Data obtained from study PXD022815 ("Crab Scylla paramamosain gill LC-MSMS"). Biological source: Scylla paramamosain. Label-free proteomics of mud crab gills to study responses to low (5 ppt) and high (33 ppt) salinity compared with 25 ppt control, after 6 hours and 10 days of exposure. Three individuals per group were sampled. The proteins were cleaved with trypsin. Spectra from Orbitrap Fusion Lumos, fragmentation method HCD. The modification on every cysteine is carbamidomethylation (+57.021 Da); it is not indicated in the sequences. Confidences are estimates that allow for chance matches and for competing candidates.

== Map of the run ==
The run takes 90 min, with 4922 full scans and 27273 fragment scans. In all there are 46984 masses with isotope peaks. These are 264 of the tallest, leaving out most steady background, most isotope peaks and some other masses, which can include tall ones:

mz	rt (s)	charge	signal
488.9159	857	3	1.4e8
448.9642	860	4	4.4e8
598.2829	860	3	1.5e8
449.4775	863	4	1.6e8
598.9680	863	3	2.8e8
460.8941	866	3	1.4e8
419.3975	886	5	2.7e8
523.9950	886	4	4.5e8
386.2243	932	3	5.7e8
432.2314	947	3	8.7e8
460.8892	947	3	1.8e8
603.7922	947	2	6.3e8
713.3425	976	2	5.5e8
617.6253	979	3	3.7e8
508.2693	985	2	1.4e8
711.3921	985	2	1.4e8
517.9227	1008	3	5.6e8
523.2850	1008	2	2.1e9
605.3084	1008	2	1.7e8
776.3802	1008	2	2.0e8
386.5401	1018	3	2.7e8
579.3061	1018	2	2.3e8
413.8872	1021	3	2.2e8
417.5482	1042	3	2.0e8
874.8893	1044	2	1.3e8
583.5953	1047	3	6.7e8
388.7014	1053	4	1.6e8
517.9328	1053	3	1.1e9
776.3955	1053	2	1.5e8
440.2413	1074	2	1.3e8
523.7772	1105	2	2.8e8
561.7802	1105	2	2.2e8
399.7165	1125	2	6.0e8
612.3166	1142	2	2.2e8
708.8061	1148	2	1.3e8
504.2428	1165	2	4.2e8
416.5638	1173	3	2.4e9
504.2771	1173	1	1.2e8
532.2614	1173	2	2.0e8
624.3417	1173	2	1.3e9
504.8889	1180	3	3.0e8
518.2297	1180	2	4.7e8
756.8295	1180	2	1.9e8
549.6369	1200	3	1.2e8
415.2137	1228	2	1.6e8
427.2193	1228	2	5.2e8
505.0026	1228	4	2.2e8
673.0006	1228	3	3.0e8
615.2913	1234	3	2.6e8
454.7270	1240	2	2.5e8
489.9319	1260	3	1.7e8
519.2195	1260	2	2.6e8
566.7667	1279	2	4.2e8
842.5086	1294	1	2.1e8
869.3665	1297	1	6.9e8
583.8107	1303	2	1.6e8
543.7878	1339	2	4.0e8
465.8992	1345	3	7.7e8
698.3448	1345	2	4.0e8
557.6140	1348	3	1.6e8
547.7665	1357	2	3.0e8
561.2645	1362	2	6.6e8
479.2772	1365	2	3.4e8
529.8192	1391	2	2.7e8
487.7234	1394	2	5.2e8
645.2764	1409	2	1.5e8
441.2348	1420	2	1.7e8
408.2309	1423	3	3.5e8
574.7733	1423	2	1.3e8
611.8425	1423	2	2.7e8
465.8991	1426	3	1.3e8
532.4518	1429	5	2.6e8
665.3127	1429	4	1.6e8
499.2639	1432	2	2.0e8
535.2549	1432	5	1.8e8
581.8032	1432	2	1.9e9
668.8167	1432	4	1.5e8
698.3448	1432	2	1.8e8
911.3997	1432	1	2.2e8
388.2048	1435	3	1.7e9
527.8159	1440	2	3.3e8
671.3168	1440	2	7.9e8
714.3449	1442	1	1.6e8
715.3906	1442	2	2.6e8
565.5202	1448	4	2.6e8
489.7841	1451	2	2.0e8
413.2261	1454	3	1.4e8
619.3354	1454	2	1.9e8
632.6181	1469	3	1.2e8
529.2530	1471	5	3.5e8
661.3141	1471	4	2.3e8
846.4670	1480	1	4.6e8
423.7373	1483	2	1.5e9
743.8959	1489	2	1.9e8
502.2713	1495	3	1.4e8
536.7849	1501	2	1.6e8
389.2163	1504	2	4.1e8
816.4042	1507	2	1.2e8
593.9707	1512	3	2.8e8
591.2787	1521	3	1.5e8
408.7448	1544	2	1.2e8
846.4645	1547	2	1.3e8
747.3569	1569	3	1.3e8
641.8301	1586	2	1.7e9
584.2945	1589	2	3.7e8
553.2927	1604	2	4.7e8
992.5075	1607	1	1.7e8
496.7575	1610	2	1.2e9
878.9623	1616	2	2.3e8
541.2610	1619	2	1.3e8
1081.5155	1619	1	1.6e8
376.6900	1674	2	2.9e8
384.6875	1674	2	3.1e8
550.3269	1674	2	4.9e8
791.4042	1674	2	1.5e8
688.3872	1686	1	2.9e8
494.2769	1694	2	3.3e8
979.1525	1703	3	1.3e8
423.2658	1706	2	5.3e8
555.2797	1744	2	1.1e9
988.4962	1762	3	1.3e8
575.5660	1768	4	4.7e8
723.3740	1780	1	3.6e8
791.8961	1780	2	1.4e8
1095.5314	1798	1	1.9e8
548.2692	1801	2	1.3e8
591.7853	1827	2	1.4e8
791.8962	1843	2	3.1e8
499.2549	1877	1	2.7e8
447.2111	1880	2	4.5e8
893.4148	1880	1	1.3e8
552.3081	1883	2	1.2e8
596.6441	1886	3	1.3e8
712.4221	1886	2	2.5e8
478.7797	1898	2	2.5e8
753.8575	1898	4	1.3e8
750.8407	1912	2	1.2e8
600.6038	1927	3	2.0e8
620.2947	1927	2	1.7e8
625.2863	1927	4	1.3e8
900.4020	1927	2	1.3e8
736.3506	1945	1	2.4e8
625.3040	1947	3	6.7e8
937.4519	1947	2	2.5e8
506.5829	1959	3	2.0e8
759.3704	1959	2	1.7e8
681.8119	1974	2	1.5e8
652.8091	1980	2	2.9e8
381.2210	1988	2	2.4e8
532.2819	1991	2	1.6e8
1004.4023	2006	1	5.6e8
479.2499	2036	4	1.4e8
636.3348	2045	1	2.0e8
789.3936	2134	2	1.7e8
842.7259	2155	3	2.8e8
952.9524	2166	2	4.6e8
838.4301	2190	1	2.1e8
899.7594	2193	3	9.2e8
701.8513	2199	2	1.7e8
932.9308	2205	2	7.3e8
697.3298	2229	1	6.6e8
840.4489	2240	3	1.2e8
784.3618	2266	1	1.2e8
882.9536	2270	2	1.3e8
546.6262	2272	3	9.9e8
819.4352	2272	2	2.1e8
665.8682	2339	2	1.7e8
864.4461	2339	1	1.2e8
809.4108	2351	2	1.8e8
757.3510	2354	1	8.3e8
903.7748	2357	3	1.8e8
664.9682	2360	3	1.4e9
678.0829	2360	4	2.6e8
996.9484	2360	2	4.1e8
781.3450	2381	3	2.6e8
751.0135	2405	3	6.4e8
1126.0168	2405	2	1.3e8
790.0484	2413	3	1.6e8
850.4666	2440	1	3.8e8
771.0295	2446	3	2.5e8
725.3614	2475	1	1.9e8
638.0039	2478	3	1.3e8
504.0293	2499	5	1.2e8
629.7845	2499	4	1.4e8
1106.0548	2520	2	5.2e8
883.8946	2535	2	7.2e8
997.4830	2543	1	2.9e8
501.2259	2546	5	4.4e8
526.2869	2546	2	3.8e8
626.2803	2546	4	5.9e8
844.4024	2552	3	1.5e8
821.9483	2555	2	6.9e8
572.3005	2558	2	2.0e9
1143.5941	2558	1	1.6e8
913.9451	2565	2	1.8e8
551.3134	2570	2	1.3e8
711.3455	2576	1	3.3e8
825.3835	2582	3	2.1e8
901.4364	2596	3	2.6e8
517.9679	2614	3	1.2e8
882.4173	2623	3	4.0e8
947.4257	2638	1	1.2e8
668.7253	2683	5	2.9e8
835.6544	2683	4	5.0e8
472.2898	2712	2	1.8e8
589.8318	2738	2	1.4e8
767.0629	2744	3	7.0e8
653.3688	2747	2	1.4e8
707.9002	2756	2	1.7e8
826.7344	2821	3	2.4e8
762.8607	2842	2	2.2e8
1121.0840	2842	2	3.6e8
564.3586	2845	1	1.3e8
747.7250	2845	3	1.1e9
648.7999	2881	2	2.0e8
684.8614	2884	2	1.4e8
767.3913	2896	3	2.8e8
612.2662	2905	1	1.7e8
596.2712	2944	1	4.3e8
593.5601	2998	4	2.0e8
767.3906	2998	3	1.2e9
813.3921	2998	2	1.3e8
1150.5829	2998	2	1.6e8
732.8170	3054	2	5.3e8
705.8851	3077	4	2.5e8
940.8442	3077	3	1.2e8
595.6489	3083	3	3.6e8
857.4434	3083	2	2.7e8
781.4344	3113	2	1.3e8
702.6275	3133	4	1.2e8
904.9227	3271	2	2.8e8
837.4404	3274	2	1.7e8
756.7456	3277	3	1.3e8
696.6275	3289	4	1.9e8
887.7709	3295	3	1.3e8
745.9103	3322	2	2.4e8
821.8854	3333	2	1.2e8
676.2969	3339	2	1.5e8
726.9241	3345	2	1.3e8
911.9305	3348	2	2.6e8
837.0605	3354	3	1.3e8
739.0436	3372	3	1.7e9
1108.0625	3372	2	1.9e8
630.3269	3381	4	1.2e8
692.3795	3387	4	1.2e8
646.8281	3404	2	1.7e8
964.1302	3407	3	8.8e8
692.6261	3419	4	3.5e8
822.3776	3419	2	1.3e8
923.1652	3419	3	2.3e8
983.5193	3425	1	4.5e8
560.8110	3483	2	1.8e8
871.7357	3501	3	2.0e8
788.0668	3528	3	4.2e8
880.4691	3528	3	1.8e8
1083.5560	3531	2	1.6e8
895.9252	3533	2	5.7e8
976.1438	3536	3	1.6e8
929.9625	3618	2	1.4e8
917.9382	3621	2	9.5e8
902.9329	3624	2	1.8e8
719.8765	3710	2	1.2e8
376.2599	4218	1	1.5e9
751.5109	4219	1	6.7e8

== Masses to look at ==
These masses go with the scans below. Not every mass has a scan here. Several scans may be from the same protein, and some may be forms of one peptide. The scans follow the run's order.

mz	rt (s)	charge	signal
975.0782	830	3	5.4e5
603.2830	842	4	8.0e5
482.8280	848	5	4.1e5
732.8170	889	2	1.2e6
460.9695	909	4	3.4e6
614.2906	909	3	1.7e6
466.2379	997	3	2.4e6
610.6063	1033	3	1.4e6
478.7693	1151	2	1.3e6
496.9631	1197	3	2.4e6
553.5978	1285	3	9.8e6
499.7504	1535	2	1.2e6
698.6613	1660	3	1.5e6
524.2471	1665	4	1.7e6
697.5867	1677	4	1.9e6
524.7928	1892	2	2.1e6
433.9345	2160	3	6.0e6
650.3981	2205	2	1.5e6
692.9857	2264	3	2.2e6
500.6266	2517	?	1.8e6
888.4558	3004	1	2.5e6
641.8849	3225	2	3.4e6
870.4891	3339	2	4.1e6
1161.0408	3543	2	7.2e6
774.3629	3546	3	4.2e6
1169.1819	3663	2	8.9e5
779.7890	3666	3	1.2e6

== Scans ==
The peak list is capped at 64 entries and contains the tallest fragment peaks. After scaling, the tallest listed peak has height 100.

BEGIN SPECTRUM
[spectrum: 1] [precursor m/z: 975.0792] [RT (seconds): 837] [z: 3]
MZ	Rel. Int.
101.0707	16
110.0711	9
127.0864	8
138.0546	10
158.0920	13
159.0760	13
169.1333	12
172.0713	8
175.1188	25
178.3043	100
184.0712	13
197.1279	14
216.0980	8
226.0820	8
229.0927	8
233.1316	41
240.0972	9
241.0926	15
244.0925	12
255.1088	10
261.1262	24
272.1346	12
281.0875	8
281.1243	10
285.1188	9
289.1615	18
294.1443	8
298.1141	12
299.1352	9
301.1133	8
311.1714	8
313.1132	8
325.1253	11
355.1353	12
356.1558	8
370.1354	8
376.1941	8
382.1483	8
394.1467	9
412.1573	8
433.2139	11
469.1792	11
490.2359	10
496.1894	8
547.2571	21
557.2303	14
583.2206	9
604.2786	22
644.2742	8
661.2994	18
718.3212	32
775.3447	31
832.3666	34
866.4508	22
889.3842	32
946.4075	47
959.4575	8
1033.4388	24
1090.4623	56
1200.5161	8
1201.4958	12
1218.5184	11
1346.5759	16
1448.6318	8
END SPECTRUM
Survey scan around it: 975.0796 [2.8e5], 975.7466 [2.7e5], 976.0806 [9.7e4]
Putative IDs:
- M(+15.99)LNEGGPGSGSGNTGGSTGAQGSGGGGGGGGGGSGGR: 0.98
From: UV excision repair protein RAD23 (O3P69_003973, A0AAW0UFA4)
Assignments:
101.07  immonium Q
158.09  y1-NH3+
159.08  int(TG)
172.07  int(GN)
175.12  y1+
197.13  b2-CH4SO+
216.10  int(NT)
226.08  int(NE-H2O)
229.09  int(GGGG)
233.13  a2+
244.09  int(NE)
261.13  b2+
272.13  y3-NH3+
289.16  y3+
299.14  int(GPGS)
301.11  int(NEG)
311.17  b3-CH4SO+
376.19  y4+
433.21  y5+
490.24  y6+
547.26  y7+
604.28  y8+
644.27  y9-NH3+
661.30  y9+
718.32  y10+
775.34  y11+
832.37  y12+
889.38  y13+
946.41  y14+
1033.44  y15+
1090.46  y16+
1200.52  y17-H2O+
1201.50  y17-NH3+
1218.52  y17+
1346.58  y19+

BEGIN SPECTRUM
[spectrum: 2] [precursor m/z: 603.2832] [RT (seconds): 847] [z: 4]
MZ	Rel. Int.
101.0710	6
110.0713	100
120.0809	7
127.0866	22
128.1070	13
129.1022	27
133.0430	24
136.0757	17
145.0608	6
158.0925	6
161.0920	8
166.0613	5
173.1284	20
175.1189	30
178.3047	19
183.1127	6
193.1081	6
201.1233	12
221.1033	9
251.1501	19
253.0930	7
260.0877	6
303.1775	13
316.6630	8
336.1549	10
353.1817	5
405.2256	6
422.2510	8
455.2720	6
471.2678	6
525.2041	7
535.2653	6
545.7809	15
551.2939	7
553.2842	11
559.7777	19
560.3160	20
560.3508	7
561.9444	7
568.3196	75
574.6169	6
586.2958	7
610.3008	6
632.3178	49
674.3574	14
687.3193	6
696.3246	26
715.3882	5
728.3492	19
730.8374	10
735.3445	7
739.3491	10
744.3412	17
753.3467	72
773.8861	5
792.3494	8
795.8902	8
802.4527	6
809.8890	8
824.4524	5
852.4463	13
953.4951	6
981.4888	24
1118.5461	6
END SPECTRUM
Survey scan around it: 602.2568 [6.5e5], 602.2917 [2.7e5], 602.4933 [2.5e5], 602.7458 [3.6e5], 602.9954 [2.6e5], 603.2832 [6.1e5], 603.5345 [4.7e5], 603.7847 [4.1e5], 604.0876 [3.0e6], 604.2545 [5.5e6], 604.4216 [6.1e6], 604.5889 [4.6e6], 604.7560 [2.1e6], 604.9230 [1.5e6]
Putative IDs:
- IGQRPYHEHTGDNICPNM(+15.99)VR: 0.99
From: Malic enzyme (O3P69_009374, A0AAW0SV84)
Assignments:
101.07  immonium Q
110.07  immonium H
133.04  immonium C(cam)
136.08  immonium Y
158.09  y1-NH3+
175.12  y1+
316.66  y5++
455.27  b4+
471.27  y4-CH4SO+
535.27  y4+
559.78  b9++
568.32  y5-CH4SO+
610.30  b10++
632.32  y5+
687.32  b12-H2O++
696.32  b12++
715.39  b6+
728.35  y6-CH4SO+
744.34  b13-H2O++
753.35  b13++
792.35  y6+
809.89  b14++
824.45  a7+
852.45  b7+
953.50  a8+
981.49  b8+
1118.55  b9+

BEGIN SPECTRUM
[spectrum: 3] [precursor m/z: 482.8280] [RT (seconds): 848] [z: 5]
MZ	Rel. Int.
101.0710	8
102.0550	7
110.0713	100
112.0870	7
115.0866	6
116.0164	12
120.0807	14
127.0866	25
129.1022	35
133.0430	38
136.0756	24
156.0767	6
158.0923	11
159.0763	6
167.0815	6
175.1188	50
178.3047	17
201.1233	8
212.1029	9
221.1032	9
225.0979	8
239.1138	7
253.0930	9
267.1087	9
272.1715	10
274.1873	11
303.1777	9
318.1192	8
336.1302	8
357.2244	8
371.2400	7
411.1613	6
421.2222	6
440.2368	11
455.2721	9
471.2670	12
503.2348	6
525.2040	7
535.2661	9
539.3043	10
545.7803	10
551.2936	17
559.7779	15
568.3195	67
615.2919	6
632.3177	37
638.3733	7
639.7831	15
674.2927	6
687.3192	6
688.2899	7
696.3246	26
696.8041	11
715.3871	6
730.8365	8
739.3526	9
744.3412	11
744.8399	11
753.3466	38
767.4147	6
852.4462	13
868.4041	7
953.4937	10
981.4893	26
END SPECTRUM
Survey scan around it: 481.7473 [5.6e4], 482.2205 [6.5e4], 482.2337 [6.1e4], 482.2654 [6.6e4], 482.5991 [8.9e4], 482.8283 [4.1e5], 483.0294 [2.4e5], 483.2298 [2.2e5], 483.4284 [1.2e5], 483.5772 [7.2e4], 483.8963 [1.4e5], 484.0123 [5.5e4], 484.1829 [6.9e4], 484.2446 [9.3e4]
Same neutral mass as scan 2, in a different charge state and at about the same time. Recurring here: that scan's b7+, b8+, b9++, b12++, b13++, y1+, y4+ and y5+.
Putative IDs:
- IGQRPYHEHTGDNICPNM(+15.99)VR: 0.99
From: Malic enzyme (O3P69_009374, A0AAW0SV84)
Assignments:
101.07  immonium Q
102.06  immonium E
110.07  immonium H
112.09  immonium R-NH3
133.04  immonium C(cam)
136.08  immonium Y
158.09  y1-NH3+
159.08  int(TG)
175.12  y1+
212.10  int(PN)
221.10  int(HT-H2O)
239.11  int(HT)
267.11  int(HE)
274.19  y2+
357.22  y3-CH4SO+
411.16  int(HTGD)
421.22  y3+
455.27  b4+
471.27  y4-CH4SO+
535.27  y4+
559.78  b9++
568.32  y5-CH4SO+
615.29  y5-NH3+
632.32  y5+
687.32  b12-H2O++
696.32  b12++
715.39  b6+
744.34  b13-H2O++
744.84  b13-NH3++
753.35  b13++
852.45  b7+
953.49  a8+
981.49  b8+

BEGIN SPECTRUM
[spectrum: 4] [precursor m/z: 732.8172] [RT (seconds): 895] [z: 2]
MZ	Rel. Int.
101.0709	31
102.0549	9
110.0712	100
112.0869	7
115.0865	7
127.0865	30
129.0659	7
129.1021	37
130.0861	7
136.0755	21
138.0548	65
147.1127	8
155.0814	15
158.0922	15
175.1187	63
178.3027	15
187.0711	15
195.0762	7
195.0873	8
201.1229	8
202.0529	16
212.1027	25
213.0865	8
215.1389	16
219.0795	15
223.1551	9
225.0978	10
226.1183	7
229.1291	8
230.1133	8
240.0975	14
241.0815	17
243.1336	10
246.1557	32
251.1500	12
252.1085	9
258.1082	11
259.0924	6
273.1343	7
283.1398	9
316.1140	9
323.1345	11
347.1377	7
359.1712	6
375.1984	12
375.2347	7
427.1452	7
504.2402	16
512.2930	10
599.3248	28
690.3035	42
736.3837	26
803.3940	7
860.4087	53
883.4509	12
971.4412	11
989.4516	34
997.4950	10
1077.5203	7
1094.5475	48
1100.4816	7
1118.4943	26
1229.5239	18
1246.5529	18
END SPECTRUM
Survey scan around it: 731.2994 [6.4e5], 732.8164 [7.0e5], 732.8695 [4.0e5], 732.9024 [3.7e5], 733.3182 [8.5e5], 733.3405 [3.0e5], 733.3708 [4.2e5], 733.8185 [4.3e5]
Putative IDs:
- AM(+15.99)QEEGLGEEEAR: 0.99
From: Malic enzyme (O3P69_009374, A0AAW0SV84)
Assignments:
101.07  immonium Q
102.05  immonium E
112.09  immonium R-NH3
155.08  b2-CH4SO+
158.09  y1-NH3+
175.12  y1+
219.08  b2+
229.13  y2-NH3+
246.16  y2+
283.14  b3-CH4SO+
316.11  int(EEG)
347.14  b3+
375.20  y3+
504.24  y4+
690.30  y6+
803.39  y7+
860.41  y8+
971.44  y9-H2O+
989.45  y9+
1100.48  y10-H2O+
1118.49  y10+
1229.52  y11-NH3+
1246.55  y11+

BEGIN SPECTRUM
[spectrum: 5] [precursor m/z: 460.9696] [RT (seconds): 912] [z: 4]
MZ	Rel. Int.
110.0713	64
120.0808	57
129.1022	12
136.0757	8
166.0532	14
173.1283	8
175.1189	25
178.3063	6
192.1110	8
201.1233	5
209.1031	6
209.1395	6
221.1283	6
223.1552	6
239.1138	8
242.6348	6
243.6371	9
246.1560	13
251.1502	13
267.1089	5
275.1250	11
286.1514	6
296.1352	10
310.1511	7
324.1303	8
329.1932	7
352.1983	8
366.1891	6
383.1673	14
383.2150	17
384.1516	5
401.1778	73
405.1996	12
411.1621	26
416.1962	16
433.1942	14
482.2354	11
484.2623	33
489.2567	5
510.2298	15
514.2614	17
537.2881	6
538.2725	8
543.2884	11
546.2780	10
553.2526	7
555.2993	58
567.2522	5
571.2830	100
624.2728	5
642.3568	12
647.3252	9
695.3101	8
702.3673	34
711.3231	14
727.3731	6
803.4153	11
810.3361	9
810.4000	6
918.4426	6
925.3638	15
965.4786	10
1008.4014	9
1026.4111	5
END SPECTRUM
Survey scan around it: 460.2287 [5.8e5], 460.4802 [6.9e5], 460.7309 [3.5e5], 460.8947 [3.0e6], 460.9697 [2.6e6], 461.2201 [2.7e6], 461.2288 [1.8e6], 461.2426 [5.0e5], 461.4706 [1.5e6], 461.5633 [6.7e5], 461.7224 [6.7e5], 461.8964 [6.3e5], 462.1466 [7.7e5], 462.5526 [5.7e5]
Putative IDs:
- ISGEHVGGADDTFATHAR: 0.99
From: Glutaredoxin-2, mitochondrial (O3P69_019429, A0AAW0SX22)
Assignments:
110.07  immonium H
120.08  immonium F
173.13  a2+
175.12  y1+
192.11  y3++
201.12  b2+
242.63  y4++
246.16  y2+
310.15  int(ATH)
324.13  int(GEH)
366.19  y3-NH3+
383.22  y3+
411.16  int(SGEH)
484.26  y4+
537.29  y5-H2O+
538.27  y5-NH3+
555.30  y5+
702.37  y6+
803.42  y7+
918.44  y8+

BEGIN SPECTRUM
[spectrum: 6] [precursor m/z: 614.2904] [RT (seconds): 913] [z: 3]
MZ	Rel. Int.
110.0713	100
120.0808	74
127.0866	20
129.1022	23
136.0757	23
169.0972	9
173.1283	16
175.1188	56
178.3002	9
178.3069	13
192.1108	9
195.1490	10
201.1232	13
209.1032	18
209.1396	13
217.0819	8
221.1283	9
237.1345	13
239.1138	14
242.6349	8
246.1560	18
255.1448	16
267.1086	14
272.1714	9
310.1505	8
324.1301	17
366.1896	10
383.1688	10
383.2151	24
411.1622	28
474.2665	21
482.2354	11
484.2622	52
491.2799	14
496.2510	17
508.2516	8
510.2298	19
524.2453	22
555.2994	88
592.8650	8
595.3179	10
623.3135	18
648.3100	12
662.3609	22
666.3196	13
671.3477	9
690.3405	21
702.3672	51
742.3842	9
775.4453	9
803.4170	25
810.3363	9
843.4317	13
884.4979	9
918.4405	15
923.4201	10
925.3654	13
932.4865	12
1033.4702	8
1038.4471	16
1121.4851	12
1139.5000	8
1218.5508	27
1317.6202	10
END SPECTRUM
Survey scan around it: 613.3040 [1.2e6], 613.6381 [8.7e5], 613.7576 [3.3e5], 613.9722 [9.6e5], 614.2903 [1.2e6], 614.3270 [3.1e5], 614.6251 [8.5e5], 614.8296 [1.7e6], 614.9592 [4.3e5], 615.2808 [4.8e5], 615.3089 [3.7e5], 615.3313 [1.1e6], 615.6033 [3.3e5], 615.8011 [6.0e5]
The same neutral mass as scan 5, at another charge and at about the same time. The peaks in common include scan 5's y3+, y3++, y4+, y4++, y5+, y6+, y7+ and y8+.
Putative IDs:
- ISGEHVGGADDTFATHAR: 0.99
From: Glutaredoxin-2, mitochondrial (O3P69_019429, A0AAW0SX22)
Assignments:
110.07  immonium H
120.08  immonium F
173.13  a2+
175.12  y1+
192.11  y3++
201.12  b2+
209.10  int(HA)
209.14  int(HV-CO)
217.08  int(DT)
237.13  int(HV)
239.11  int(TH)
242.63  y4++
246.16  y2+
267.11  int(EH)
310.15  int(ATH)
324.13  int(GEH)
366.19  y3-NH3+
383.22  y3+
411.16  int(SGEH)
484.26  y4+
496.25  a5+
524.25  b5+
555.30  y5+
595.32  a6+
623.31  b6+
702.37  y6+
803.42  y7+
918.44  y8+
923.42  b10+
1033.47  y9+
1038.45  b11+
1121.49  b12-H2O+
1139.50  b12+
1218.55  y12+
1317.62  y13+

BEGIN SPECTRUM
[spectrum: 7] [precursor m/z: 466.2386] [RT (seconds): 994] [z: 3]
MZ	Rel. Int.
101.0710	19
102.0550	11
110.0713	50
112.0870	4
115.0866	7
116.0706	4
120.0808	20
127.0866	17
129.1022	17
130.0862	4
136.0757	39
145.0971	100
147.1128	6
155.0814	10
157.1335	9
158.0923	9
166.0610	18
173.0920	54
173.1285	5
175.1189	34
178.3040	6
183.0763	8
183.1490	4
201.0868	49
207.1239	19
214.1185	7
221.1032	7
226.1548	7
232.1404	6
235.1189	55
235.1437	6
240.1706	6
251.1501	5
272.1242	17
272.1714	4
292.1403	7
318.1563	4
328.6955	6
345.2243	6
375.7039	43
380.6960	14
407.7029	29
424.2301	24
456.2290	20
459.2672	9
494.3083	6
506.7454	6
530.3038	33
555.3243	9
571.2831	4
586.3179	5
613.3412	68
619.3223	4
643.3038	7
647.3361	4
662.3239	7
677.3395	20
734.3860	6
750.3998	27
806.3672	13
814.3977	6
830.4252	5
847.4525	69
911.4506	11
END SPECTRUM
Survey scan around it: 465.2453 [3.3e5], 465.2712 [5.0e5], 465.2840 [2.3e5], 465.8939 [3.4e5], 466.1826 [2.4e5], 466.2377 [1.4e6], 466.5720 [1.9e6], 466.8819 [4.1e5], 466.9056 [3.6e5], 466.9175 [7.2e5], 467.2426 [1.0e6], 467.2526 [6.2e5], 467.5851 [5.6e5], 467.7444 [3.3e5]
Putative IDs:
- TAEALPHM(+15.99)ANLGR: 0.99
From: Prostaglandin reductase 1 (O3P69_013575, A0AAW0SNL2)
Assignments:
102.06  immonium E
110.07  immonium H
112.09  immonium R-NH3
145.10  a2+
155.08  b2-H2O+
158.09  y1-NH3+
173.09  b2+
175.12  y1+
232.14  y2+
272.12  int(AEA)
345.22  y3+
375.70  y7-CH4SO++
407.70  y7++
424.23  y8-CH4SO++
456.23  y8++
459.27  y4+
530.30  y5+
613.34  y6-CH4SO+
677.34  y6+
750.40  y7-CH4SO+
814.40  y7+
847.45  y8-CH4SO+
911.45  y8+

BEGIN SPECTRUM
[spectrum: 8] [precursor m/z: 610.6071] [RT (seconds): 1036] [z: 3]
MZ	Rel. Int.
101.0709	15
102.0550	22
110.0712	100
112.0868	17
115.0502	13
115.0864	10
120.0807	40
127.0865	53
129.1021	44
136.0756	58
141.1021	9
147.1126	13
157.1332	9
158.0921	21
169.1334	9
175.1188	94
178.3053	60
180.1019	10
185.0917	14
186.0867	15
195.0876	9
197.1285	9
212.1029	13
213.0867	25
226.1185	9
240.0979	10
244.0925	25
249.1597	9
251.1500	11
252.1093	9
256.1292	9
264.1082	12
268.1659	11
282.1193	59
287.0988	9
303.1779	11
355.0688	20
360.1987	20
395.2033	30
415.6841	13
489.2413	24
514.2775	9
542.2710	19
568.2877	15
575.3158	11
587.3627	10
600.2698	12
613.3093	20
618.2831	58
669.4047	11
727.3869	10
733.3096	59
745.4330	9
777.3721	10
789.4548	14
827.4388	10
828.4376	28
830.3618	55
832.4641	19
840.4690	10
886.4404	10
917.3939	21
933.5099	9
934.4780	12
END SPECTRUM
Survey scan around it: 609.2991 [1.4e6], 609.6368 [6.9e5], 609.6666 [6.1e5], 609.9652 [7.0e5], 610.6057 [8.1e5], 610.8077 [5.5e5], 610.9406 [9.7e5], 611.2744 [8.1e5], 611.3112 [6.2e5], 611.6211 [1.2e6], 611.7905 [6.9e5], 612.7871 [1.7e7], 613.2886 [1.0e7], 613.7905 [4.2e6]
Putative IDs:
- SGHLFANADSPDEENAR: 0.99
From: Fascin-like domain-containing protein (O3P69_000769, A0AAW0USL0)
Assignments:
102.06  immonium E
110.07  immonium H
112.09  immonium R-NH3
120.08  immonium F
158.09  y1-NH3+
175.12  y1+
185.09  int(SP)
186.09  int(AN)
195.09  int(GH)
213.09  int(PD)
244.09  int(EN)
251.15  int(HL)
264.11  b3-H2O+
282.12  b3+
360.20  y3+
395.20  b4+
415.68  y7++
489.24  y4+
514.28  a5+
542.27  b5+
600.27  y5-H2O+
613.31  b6+
618.28  y5+
733.31  y6+
830.36  y7+
917.39  y8+

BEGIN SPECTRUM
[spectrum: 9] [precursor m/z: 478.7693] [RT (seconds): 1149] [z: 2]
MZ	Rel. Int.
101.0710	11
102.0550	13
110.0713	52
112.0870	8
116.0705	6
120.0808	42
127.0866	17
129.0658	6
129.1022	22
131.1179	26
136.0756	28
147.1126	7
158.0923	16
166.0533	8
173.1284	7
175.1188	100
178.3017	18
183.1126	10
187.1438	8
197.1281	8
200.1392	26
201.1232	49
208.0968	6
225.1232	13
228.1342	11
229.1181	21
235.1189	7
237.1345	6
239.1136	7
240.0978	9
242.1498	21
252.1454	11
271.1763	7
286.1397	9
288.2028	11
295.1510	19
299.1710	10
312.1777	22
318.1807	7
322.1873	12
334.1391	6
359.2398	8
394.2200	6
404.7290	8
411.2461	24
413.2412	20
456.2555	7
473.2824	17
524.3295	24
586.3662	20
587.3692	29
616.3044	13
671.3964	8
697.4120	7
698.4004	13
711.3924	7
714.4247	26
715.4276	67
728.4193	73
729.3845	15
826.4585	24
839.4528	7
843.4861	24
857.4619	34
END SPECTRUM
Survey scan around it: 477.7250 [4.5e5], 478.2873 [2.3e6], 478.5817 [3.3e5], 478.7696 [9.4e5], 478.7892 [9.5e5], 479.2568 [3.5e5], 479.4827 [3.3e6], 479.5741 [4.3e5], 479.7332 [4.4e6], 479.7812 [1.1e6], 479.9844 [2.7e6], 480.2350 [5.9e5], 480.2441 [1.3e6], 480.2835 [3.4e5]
Putative IDs:
- VEGFLVHR: 0.99
From: Prostaglandin reductase 1 (O3P69_013575, A0AAW0SNL2)
Assignments:
102.06  immonium E
110.07  immonium H
112.09  immonium R-NH3
120.08  immonium F
158.09  y1-NH3+
175.12  y1+
201.12  a2+
229.12  b2+
237.13  int(VH)
286.14  b3+
295.15  y2-NH3+
312.18  y2+
318.18  int(GFL)
334.14  int(EGF)
394.22  y3-NH3+
411.25  y3+
524.33  y4+
671.40  y5+
711.39  y6-NH3+
728.42  y6+
839.45  y7-H2O+
857.46  y7+

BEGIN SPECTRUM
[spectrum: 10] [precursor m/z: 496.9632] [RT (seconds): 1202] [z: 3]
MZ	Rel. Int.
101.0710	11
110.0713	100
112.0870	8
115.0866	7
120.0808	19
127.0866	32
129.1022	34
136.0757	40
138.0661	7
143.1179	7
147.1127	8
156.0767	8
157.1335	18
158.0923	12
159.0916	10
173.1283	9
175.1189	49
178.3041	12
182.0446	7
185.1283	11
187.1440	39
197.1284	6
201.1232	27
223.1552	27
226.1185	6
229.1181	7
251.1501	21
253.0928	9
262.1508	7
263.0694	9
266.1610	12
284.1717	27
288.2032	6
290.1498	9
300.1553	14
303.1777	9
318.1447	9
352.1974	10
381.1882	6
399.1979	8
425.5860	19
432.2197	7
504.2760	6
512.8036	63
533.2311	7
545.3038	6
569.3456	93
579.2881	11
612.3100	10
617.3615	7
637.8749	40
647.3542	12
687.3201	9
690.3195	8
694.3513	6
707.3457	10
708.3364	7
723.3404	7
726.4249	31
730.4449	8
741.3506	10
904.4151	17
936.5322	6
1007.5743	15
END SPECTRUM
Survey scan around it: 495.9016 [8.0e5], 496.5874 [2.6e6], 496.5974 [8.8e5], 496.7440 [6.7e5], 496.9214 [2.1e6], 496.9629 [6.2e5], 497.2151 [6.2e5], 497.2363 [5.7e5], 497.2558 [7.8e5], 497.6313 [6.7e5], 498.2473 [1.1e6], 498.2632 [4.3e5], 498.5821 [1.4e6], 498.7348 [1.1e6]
Putative IDs:
- TIHLAARPQVNLR: 0.99
From: Fascin-like domain-containing protein (O3P69_000769, A0AAW0USL0)
Assignments:
101.07  immonium Q
110.07  immonium H
112.09  immonium R-NH3
157.13  int(LA-CO)
158.09  y1-NH3+
175.12  y1+
185.13  int(LA)
187.14  a2+
197.13  b2-H2O+
223.16  int(IH-CO)
226.12  int(PQ)
251.15  int(IH)
288.20  y2+
352.20  b3+
425.59  y11+++
512.80  y9++
569.35  y10++
637.87  y11++
726.42  y6+
936.53  y8-NH3+
1007.57  y9-NH3+

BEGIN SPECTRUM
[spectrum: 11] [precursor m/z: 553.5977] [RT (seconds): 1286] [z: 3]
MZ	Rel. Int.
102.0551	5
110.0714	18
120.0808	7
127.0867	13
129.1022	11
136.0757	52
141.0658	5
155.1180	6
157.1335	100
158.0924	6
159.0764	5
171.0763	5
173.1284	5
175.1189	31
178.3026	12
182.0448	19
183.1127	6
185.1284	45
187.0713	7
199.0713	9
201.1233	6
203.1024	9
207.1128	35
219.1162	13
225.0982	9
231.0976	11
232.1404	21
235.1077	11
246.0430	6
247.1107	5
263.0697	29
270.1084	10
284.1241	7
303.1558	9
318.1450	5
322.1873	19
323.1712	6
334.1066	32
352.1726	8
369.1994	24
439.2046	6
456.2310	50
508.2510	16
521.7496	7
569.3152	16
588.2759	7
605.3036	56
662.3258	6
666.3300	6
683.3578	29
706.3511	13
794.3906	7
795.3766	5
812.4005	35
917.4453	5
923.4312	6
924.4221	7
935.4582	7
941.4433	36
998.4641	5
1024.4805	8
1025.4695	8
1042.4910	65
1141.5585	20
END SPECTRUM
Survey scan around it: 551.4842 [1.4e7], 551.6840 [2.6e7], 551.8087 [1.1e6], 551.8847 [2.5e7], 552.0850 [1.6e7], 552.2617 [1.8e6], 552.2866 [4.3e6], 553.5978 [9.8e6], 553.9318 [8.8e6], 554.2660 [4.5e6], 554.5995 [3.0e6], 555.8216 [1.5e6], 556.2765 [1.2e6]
Putative IDs:
- ALADM(+15.99)VTEENLSHGR: 0.99
From: Malic enzyme (O3P69_009374, A0AAW0SV84)
Assignments:
102.06  immonium E
110.07  immonium H
157.13  a2+
158.09  y1-NH3+
159.08  int(AD-CO)
173.13  int(VT-CO)
175.12  y1+
183.11  int(VT-H2O)
185.13  b2+
187.07  int(AD)
201.12  int(VT)
203.10  int(TE-CO)
219.12  int(M(+15.99)V-CO)
225.10  int(SH)
231.10  int(TE)
232.14  y2+
247.11  int(M(+15.99)V)
263.07  int(DM(+15.99))
334.11  int(ADM(+15.99))
352.17  y3-NH3+
369.20  y3+
439.20  y4-NH3+
456.23  y4+
521.75  y9++
569.32  y5+
666.33  y6-NH3+
683.36  y6+
795.38  y7-NH3+
812.40  y7+
923.43  y8-H2O+
924.42  y8-NH3+
941.44  y8+
1024.48  y9-H2O+
1025.47  y9-NH3+
1042.49  y9+
1141.56  y10+

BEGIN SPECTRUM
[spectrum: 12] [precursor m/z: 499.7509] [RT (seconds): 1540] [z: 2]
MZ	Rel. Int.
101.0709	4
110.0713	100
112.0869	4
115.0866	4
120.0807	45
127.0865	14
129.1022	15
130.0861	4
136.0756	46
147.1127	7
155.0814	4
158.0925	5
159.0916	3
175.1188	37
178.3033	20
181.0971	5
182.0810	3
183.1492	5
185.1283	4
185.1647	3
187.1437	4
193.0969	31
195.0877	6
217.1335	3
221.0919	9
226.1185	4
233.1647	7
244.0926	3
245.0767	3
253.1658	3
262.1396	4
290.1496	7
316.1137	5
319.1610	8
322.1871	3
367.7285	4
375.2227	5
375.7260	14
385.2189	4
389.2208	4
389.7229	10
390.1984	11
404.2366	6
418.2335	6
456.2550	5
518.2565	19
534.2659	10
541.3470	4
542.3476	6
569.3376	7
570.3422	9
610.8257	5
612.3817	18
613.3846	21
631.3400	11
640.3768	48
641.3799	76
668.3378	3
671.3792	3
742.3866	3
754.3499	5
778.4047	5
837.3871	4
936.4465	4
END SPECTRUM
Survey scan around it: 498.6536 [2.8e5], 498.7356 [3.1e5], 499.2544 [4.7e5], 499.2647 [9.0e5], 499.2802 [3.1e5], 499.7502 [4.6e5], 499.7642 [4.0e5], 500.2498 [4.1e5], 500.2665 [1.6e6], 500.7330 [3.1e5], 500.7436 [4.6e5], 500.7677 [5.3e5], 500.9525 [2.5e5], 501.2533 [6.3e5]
Putative IDs:
- GYFLGAAGDK: 0.99
From: Fascin-like domain-containing protein (O3P69_000769, A0AAW0USL0)
Assignments:
120.08  immonium F
129.10  y1-H2O+
130.09  y1-NH3+
136.08  immonium Y
147.11  y1+
193.10  a2+
221.09  b2+
244.09  int(AGD)
262.14  y2+
319.16  y3+
389.22  int(FLGA)
390.20  y4+
518.26  y6+
631.34  y7+
778.40  y8+

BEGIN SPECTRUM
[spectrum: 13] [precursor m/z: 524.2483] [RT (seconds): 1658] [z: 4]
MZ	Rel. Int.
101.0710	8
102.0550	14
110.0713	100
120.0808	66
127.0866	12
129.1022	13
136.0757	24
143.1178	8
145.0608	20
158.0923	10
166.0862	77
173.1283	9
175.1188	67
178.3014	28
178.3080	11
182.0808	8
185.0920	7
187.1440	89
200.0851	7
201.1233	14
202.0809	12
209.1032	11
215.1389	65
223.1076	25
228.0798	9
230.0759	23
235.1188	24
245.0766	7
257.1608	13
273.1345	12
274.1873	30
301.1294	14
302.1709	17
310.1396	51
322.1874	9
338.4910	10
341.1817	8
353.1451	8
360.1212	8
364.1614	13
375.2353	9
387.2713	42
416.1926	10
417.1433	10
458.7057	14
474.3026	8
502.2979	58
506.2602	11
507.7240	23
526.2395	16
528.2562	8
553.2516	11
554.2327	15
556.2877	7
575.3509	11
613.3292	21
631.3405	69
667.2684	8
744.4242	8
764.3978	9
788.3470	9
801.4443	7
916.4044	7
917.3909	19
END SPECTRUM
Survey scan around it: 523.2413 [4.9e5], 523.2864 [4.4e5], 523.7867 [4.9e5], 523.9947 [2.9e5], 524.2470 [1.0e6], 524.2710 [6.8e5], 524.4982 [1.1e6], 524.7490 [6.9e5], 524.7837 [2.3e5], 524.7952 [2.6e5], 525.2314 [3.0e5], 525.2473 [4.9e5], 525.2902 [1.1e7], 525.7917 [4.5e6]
Putative IDs:
- QSFAHPHEPM(+15.99)DGLEDIVR: 0.90
From: Malic enzyme (O3P69_009374, A0AAW0SV84)
Assignments:
101.07  a1+
102.06  immonium E
110.07  immonium H
120.08  immonium F
158.09  y1-NH3+
175.12  y1+
209.10  int(AH)
235.12  int(HP)
245.08  int(ED)
257.16  y2-NH3+
274.19  y2+
360.12  int(PM(+15.99)D)
364.16  int(PHE)
387.27  y3+
416.19  b4-H2O+
417.14  int(PM(+15.99)DG)
458.71  b8-H2O++
502.30  y4+
507.72  b9-NH3++
553.25  b5-H2O+
554.23  b5-NH3+
613.33  y5-H2O+
631.34  y5+
667.27  b12-NH3++
744.42  y6+
788.35  b7-NH3+
801.44  y7+
916.40  b8-H2O+
917.39  b8-NH3+

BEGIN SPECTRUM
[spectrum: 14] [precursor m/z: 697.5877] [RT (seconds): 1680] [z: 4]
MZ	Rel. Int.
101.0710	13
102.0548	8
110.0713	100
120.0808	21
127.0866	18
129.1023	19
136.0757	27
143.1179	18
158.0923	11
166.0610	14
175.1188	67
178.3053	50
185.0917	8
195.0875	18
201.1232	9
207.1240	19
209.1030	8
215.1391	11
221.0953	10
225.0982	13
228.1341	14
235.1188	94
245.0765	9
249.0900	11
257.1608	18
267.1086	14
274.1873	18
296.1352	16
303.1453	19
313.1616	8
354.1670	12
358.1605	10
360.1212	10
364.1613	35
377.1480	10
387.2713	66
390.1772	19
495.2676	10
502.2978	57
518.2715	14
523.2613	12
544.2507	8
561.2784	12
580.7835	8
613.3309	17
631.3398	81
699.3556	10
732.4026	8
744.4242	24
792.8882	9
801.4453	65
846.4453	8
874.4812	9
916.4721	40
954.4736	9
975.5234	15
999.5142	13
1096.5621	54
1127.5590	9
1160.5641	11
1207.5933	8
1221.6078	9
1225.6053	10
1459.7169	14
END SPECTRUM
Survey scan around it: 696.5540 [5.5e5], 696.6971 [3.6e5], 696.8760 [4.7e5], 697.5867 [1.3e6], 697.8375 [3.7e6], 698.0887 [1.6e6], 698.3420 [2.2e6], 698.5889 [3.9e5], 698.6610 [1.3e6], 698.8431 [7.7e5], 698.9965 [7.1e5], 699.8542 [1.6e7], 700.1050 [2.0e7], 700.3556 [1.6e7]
Against scan 13, the neutral mass is about 693.36 Da heavier. Shared peaks include that scan's y1+, y2+, y3+, y4+, y5+, y6+ and y7+.
Putative IDs:
- GGITGHK(+43.01)QSFAHPHEPM(+15.99)DGLEDIVR: 0.75
- anything else: 0.25
From: Malic enzyme (O3P69_009374, A0AAW0SV84), if the peptide is right
Assignments:
101.07  immonium Q
102.05  immonium E
110.07  immonium H
120.08  immonium F
158.09  y1-NH3+
175.12  y1+
195.09  int(GH)
207.12  int(HP-CO)
209.10  int(AH)
215.14  int(IT)
228.13  b3+
235.12  int(HP)
245.08  int(ED)
257.16  y2-NH3+
267.11  int(HE)
274.19  y2+
296.14  int(TGH)
358.16  int(LED)
360.12  int(PM(+15.99)D)
364.16  int(PHE)
387.27  y3+
495.27  a6+
502.30  y4+
523.26  b6+
580.78  y10++
613.33  y5-H2O+
631.34  y5+
744.42  y6+
801.45  y7+
916.47  y8+
999.51  y9-CH4SO+
1096.56  y10-CH4SO+
1127.56  b11+
1160.56  y10+
1225.61  y11-CH4SO+
1459.72  y13-CH4SO+

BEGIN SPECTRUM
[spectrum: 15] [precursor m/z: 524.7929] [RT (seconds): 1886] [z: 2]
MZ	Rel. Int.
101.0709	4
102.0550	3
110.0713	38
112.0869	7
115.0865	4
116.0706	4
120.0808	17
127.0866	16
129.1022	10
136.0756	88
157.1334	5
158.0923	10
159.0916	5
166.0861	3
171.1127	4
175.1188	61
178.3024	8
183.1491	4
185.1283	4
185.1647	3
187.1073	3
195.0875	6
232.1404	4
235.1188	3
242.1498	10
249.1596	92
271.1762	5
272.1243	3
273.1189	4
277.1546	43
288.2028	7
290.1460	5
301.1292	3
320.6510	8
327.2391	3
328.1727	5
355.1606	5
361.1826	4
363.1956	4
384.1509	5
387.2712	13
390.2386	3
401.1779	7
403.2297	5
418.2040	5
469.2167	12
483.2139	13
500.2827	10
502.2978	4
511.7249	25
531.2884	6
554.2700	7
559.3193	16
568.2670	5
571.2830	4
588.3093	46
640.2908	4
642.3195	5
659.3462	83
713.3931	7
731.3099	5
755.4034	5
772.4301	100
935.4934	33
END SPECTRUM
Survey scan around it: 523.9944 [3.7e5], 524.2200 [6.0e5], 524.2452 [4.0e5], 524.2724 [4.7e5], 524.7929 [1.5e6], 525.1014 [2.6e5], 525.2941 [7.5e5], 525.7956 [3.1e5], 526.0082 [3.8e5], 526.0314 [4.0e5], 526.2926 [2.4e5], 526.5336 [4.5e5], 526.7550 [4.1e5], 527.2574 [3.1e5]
Putative IDs:
- IYLAGLQDR: 0.99
From: Malic enzyme (O3P69_009374, A0AAW0SV84)
Assignments:
101.07  immonium Q
112.09  immonium R-NH3
136.08  immonium Y
157.13  int(LA-CO)
158.09  y1-NH3+
171.11  int(GL)
175.12  y1+
185.13  int(LA)
242.15  int(LQ)
249.16  a2+
273.12  y2-NH3+
277.15  b2+
290.15  y2+
390.24  b3+
401.18  y3-NH3+
418.20  y3+
500.28  b5-H2O+
531.29  y4+
571.28  y5-NH3+
588.31  y5+
642.32  y6-NH3+
659.35  y6+
755.40  y7-NH3+
772.43  y7+
935.49  y8+

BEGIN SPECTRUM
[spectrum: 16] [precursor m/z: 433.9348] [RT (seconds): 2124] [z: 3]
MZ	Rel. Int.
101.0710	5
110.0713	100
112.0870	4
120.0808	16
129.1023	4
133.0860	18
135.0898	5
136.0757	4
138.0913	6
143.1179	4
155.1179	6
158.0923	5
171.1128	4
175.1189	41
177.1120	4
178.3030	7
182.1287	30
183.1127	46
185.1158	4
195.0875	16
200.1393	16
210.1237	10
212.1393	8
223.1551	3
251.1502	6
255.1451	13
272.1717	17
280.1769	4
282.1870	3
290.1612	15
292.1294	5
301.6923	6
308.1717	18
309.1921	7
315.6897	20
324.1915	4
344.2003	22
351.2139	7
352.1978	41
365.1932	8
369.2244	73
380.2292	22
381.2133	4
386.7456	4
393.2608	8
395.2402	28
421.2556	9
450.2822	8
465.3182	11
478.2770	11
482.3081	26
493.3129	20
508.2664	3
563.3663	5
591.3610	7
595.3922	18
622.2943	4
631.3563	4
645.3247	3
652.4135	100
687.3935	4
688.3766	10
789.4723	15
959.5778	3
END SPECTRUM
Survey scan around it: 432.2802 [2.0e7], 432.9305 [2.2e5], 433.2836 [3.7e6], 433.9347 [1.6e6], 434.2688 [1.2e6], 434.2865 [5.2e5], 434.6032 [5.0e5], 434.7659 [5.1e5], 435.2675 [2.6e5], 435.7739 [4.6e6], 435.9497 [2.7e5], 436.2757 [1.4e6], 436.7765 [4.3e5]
Putative IDs:
- QVLGLHGLIPPR: 0.99
From: Malic enzyme (O3P69_009374, A0AAW0SV84)
Assignments:
101.07  a1+
110.07  immonium H
112.09  immonium R-NH3
143.12  int(LG-CO)
158.09  y1-NH3+
171.11  int(LG)
175.12  y1+
185.12  y3++
195.09  int(HG)
200.14  a2+
210.12  b2-H2O+
223.16  int(LH-CO)
251.15  int(LH)
255.15  y2-NH3+
272.17  y2+
308.17  int(GLH)
315.69  b6-H2O++
324.19  b3-NH3+
344.20  b7-H2O++
351.21  y3-H2O+
352.20  y3-NH3+
365.19  int(GLHG)
369.22  y3+
380.23  b4-H2O+
381.21  b4-NH3+
395.24  y7++
421.26  int(LGLH)
482.31  y4+
493.31  b5-H2O+
595.39  y5+
631.36  b6-NH3+
652.41  y6+
687.39  b7-H2O+
688.38  b7-NH3+
789.47  y7+
959.58  y9+

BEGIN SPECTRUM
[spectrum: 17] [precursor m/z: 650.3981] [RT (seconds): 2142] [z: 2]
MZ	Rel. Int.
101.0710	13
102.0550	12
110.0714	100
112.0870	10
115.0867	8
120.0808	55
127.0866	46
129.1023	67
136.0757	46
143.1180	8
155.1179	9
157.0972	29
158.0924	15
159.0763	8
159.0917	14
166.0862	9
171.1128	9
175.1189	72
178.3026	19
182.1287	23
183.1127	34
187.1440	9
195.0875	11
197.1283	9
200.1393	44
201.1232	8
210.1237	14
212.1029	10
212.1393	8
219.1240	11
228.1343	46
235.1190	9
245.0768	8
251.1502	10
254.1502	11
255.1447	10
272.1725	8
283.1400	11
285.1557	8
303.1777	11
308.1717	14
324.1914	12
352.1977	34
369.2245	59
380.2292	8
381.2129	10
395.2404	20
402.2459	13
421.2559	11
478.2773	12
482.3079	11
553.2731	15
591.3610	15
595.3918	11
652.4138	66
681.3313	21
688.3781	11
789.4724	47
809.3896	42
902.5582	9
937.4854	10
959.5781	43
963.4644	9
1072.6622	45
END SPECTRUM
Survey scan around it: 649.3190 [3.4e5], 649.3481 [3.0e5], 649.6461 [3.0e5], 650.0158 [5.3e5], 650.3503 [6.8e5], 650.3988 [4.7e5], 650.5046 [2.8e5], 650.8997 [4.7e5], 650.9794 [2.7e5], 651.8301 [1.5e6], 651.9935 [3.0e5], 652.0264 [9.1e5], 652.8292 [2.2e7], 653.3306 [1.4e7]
Same neutral mass as scan 16, in a different charge state and at about the same time. Shared peaks include scan 16's y2+, y3+, y4+, y5+, y6+, y7+, y7++ and y9+.
Putative IDs:
- QVLGLHGLIPPR: 0.99
From: Malic enzyme (O3P69_009374, A0AAW0SV84)
Assignments:
101.07  a1+
110.07  immonium H
112.09  immonium R-NH3
143.12  int(LG-CO)
158.09  y1-NH3+
171.11  int(LG)
175.12  y1+
195.09  int(HG)
200.14  a2+
210.12  b2-H2O+
228.13  b2+
251.15  int(LH)
255.14  y2-NH3+
272.17  y2+
308.17  int(GLH)
324.19  b3-NH3+
352.20  y3-NH3+
369.22  y3+
380.23  b4-H2O+
381.21  b4-NH3+
395.24  y7++
421.26  int(LGLH)
482.31  y4+
595.39  y5+
652.41  y6+
688.38  b7-NH3+
789.47  y7+
902.56  y8+
959.58  y9+
1072.66  y10+

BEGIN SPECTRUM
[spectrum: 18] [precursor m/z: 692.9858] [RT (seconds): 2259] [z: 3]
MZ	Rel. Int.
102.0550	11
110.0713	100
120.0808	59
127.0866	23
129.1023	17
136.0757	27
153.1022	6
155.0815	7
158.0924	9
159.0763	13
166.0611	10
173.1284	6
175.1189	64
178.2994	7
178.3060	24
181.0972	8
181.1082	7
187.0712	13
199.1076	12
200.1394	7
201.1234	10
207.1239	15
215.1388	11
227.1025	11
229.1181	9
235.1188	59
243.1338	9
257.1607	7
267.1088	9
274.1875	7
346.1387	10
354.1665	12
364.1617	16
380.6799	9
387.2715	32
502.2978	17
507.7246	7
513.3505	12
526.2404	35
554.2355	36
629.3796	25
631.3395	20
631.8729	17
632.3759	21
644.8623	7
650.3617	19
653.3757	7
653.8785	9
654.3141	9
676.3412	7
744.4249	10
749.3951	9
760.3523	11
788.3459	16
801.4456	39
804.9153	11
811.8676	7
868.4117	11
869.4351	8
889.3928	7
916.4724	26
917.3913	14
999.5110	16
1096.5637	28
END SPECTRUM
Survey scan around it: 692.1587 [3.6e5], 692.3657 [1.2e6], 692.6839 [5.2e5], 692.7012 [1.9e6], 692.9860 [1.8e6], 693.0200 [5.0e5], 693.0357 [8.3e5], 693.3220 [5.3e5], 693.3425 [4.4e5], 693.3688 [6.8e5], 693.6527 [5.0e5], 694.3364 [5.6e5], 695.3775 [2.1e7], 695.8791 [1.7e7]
Against scan 13, the neutral mass is about 17.03 Da lighter. Recurring here: scan 13's y1+, y2+, y3+, y4+, y5+, y6+ and y7+.
Putative IDs:
- (-17.03)-QSFAHPHEPM(+15.99)DGLEDIVR: 0.99
From: Malic enzyme (O3P69_009374, A0AAW0SV84)
Assignments:
102.06  immonium E
110.07  immonium H
120.08  immonium F
158.09  y1-NH3+
175.12  y1+
199.11  int(EP-CO)
201.12  int(DI-CO)
207.12  int(HP-CO)
215.14  int(LE-CO)
227.10  int(EP)
229.12  int(DI)
235.12  int(HP)
243.13  int(LE)
257.16  y2-NH3+
267.11  int(HE)
274.19  y2+
346.14  b3+
364.16  int(PHE)
387.27  y3+
502.30  y4+
507.72  b9++
526.24  a5+
554.24  b5+
631.34  y5+
744.42  y6+
760.35  a7+
788.35  b7+
801.45  y7+
889.39  a8+
916.47  y8+
917.39  b8+
999.51  y9-CH4SO+
1096.56  y10-CH4SO+

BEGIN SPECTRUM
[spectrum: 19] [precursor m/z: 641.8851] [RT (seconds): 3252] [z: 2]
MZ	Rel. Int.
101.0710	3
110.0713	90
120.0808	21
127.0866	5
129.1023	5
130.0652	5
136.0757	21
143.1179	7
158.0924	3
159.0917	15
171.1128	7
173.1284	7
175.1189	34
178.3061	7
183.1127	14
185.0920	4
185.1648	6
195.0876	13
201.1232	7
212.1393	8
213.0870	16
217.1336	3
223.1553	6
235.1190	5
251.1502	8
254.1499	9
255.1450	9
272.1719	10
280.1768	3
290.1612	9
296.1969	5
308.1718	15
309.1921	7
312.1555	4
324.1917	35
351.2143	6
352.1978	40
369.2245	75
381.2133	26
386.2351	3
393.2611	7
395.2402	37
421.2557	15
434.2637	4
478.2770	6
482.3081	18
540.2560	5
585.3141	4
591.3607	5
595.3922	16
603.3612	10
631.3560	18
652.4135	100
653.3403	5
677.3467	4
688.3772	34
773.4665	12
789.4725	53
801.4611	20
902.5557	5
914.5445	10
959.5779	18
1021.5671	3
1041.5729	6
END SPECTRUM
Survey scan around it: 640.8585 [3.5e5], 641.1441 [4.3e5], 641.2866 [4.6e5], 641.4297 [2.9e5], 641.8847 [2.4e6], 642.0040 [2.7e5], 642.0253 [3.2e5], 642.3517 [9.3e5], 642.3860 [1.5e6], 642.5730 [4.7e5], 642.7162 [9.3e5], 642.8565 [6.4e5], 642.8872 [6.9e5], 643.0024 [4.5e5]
Against scan 17, the neutral mass is about 17.03 Da lighter. Shared peaks include scan 17's y3+, y4+, y5+, y6+, y7+, y7++, y8+ and y9+.
Putative IDs:
- (-17.03)-QVLGLHGLIPPR: 0.99
From: Malic enzyme (O3P69_009374, A0AAW0SV84)
Assignments:
101.07  immonium Q
110.07  immonium H
143.12  int(LG-CO)
158.09  y1-NH3+
171.11  int(LG)
175.12  y1+
183.11  a2+
195.09  int(HG)
223.16  int(LH-CO)
251.15  int(LH)
255.15  y2-NH3+
272.17  y2+
296.20  a3+
308.17  int(GLH)
324.19  b3+
351.21  y3-H2O+
352.20  y3-NH3+
369.22  y3+
381.21  b4+
395.24  y7++
421.26  int(LGLH)
482.31  y4+
595.39  y5+
603.36  a6+
631.36  b6+
652.41  y6+
688.38  b7+
773.47  a8+
789.47  y7+
801.46  b8+
902.56  y8+
914.54  b9+
959.58  y9+

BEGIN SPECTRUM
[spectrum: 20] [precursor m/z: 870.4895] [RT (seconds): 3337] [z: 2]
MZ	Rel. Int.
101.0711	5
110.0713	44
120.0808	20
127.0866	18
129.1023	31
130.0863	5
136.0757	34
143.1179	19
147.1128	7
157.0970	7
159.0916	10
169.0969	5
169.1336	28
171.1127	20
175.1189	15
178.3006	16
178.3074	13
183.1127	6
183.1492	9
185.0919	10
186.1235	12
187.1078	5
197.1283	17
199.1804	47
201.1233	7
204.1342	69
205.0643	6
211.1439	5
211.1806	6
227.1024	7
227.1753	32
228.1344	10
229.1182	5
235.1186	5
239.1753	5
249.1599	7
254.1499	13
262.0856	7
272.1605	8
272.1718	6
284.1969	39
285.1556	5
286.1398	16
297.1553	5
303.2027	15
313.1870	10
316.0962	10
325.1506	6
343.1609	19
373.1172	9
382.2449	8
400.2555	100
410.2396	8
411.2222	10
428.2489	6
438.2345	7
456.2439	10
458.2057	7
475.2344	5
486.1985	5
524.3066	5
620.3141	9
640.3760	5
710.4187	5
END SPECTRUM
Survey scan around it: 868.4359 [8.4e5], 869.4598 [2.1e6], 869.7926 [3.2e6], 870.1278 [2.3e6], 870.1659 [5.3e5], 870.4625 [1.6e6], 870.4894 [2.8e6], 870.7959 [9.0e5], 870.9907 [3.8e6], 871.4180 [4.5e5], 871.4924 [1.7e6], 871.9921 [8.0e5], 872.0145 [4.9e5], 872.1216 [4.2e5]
Putative IDs:
- ILGLGDLGVQGM(+15.99)GIPVGK: 0.90
From: Malic enzyme (O3P69_009374, A0AAW0SV84)
Assignments:
101.07  immonium Q
129.10  y1-H2O+
130.09  y1-NH3+
147.11  y1+
186.12  y2-H2O+
187.11  y2-NH3+
199.18  a2+
204.13  y2+
227.18  b2+
228.13  int(GLG)
254.15  int(PVG)
262.09  int(GM(+15.99)G)
284.20  b3+
285.16  int(GVQ)
286.14  int(LGD)
303.20  y3+
343.16  int(GLGD)
382.24  y4-H2O+
400.26  y4+
710.42  y8-CH4SO+

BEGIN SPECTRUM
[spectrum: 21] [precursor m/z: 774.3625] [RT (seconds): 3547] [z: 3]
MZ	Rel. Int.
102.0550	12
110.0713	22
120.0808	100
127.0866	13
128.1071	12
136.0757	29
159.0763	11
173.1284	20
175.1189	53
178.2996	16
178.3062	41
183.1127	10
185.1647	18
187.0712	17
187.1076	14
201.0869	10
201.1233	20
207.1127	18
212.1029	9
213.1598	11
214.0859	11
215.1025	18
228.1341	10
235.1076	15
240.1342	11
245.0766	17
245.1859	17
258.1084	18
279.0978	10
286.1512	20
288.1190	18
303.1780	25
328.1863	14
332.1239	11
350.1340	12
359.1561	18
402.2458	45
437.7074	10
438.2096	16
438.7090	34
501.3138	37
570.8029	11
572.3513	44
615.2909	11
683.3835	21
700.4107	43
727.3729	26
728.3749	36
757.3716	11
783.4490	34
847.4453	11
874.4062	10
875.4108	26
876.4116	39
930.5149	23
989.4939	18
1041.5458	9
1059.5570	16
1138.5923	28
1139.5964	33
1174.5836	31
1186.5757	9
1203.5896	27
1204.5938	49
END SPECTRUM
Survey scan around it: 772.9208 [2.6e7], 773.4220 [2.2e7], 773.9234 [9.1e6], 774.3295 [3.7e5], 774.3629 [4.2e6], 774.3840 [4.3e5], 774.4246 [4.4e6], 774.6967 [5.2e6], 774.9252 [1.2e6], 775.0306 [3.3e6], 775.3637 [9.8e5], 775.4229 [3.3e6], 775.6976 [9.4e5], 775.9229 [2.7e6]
Putative IDs:
- VTGEAYDSFIDEFM(+15.99)QAVVQR: 0.90
From: Malic enzyme (O3P69_009374, A0AAW0SV84)
Assignments:
102.06  immonium E
120.08  immonium F
136.08  immonium Y
173.13  a2+
175.12  y1+
183.11  b2-H2O+
201.12  b2+
240.13  b3-H2O+
258.11  int(GEA)
286.15  y2-NH3+
288.12  int(TGE)
303.18  y2+
350.13  int(AYD)
359.16  int(TGEA)
402.25  y3+
501.31  y4+
572.35  y5+
683.38  y6-NH3+
700.41  y6+
783.45  y7-CH4SO+
847.45  y7+
930.51  y8-CH4SO+
1059.56  y9-CH4SO+
1174.58  y10-CH4SO+

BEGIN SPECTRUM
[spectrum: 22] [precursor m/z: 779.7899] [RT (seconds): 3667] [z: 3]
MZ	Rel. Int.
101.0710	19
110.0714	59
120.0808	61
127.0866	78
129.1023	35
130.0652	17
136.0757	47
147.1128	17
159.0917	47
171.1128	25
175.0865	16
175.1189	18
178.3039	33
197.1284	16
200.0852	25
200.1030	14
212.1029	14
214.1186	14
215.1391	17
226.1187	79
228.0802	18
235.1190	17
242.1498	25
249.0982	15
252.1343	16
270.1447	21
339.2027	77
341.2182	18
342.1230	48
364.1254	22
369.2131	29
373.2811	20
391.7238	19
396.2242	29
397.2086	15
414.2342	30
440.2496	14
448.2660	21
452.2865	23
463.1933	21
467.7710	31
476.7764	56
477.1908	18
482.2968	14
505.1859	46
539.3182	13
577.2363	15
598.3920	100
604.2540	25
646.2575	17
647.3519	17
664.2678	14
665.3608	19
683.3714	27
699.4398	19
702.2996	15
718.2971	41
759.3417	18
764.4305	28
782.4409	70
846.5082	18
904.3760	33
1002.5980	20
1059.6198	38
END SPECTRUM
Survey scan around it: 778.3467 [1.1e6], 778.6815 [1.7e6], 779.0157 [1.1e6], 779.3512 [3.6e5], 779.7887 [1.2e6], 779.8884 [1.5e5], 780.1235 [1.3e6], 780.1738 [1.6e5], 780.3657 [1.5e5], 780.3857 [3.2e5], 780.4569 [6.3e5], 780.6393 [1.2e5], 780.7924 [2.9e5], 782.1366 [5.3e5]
Putative IDs:
- ELK(+43.01)PTAVIGAAAIGGVFTPQLLK: 0.85
- (+43.01)-ELKPTAVIGAAAIGGVFTPQLLK: 0.05
From: Malic enzyme (O3P69_009374, A0AAW0SV84)
Assignments (top candidate):
101.07  immonium Q
120.08  immonium F
129.10  y1-H2O+
147.11  y1+
200.10  int(GAA)
214.12  int(AAA)
215.14  a2+
242.15  int(IGA)
252.13  int(PTA-H2O)
270.14  int(PTA)
339.20  int(PQL)
341.22  y6-H2O++
369.21  int(PTAV)
373.28  y3+
391.72  b7++
396.22  b3-H2O+
397.21  b3-NH3+
414.23  b3+
440.25  int(TPQL)
448.27  b8++
452.29  int(PQLL)
467.77  b9-H2O++
476.78  b9++
482.30  int(PTAVI)
539.32  int(PTAVIG)
598.39  y5+
665.36  b6-H2O+
683.37  b6+
699.44  y6+
764.43  b7-H2O+
782.44  b7+
846.51  y7+
1002.60  y9+
1059.62  y10+

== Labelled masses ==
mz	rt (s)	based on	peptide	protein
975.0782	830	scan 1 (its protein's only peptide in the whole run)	M(+15.99)LNEGGPGSGSGNTGGSTGAQGSGGGGGGGGGGSGGR	UV excision repair protein RAD23 (A0AAW0UFA4) (rests on one peptide)
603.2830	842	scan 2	IGQRPYHEHTGDNICPNM(+15.99)VR	Malic enzyme (A0AAW0SV84)
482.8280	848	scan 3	IGQRPYHEHTGDNICPNM(+15.99)VR	Malic enzyme (A0AAW0SV84)
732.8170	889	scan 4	AM(+15.99)QEEGLGEEEAR	Malic enzyme (A0AAW0SV84)
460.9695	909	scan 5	ISGEHVGGADDTFATHAR	Glutaredoxin-2, mitochondrial (A0AAW0SX22)
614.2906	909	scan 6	ISGEHVGGADDTFATHAR	Glutaredoxin-2, mitochondrial (A0AAW0SX22)
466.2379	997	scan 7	TAEALPHM(+15.99)ANLGR	Prostaglandin reductase 1 (A0AAW0SNL2)
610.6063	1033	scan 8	SGHLFANADSPDEENAR	Fascin-like domain-containing protein (A0AAW0USL0)
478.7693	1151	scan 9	VEGFLVHR	Prostaglandin reductase 1 (A0AAW0SNL2)
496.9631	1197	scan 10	TIHLAARPQVNLR	Fascin-like domain-containing protein (A0AAW0USL0)
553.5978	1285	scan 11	ALADM(+15.99)VTEENLSHGR	Malic enzyme (A0AAW0SV84)
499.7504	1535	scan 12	GYFLGAAGDK	Fascin-like domain-containing protein (A0AAW0USL0)
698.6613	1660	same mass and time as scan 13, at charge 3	QSFAHPHEPM(+15.99)DGLEDIVR	Malic enzyme (A0AAW0SV84)
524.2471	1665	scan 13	QSFAHPHEPM(+15.99)DGLEDIVR	Malic enzyme (A0AAW0SV84)
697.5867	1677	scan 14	GGITGHK(+43.01)QSFAHPHEPM(+15.99)DGLEDIVR (uncertain)	Malic enzyme (A0AAW0SV84), if the peptide is right
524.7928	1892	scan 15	IYLAGLQDR	Malic enzyme (A0AAW0SV84)
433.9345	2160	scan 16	QVLGLHGLIPPR	Malic enzyme (A0AAW0SV84)
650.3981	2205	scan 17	QVLGLHGLIPPR	Malic enzyme (A0AAW0SV84)
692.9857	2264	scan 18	(-17.03)-QSFAHPHEPM(+15.99)DGLEDIVR	Malic enzyme (A0AAW0SV84)
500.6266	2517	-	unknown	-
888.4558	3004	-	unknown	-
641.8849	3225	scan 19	(-17.03)-QVLGLHGLIPPR	Malic enzyme (A0AAW0SV84)
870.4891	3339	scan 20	ILGLGDLGVQGM(+15.99)GIPVGK	Malic enzyme (A0AAW0SV84)
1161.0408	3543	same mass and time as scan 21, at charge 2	VTGEAYDSFIDEFM(+15.99)QAVVQR	Malic enzyme (A0AAW0SV84)
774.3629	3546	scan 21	VTGEAYDSFIDEFM(+15.99)QAVVQR	Malic enzyme (A0AAW0SV84)
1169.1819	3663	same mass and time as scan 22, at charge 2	ELK(+43.01)PTAVIGAAAIGGVFTPQLLK (site uncertain)	Malic enzyme (A0AAW0SV84)
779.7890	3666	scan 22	ELK(+43.01)PTAVIGAAAIGGVFTPQLLK (site uncertain)	Malic enzyme (A0AAW0SV84)

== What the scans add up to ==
- Scans 2, 3, 4, 11, 13, 15, 16, 17, 18, 19, 20, 21 and 22: 9 peptides of Malic enzyme (O3P69_009374, A0AAW0SV84). These scans cover residues 29-48, 70-81, 107-115, 190-207, 250-269, 350-362, 388-428 and 519-533 of its 607 residues. Scan 14 may belong here too.
- Scans 7 and 9: 2 peptides of Prostaglandin reductase 1 (O3P69_013575, A0AAW0SNL2). These scans cover residues 227-239 and 275-282 of its 336 residues.
- Scans 8, 10 and 12: 3 peptides of Fascin-like domain-containing protein (O3P69_000769, A0AAW0USL0). These scans cover residues 246-255, 270-282 and 497-513 of its 633 residues.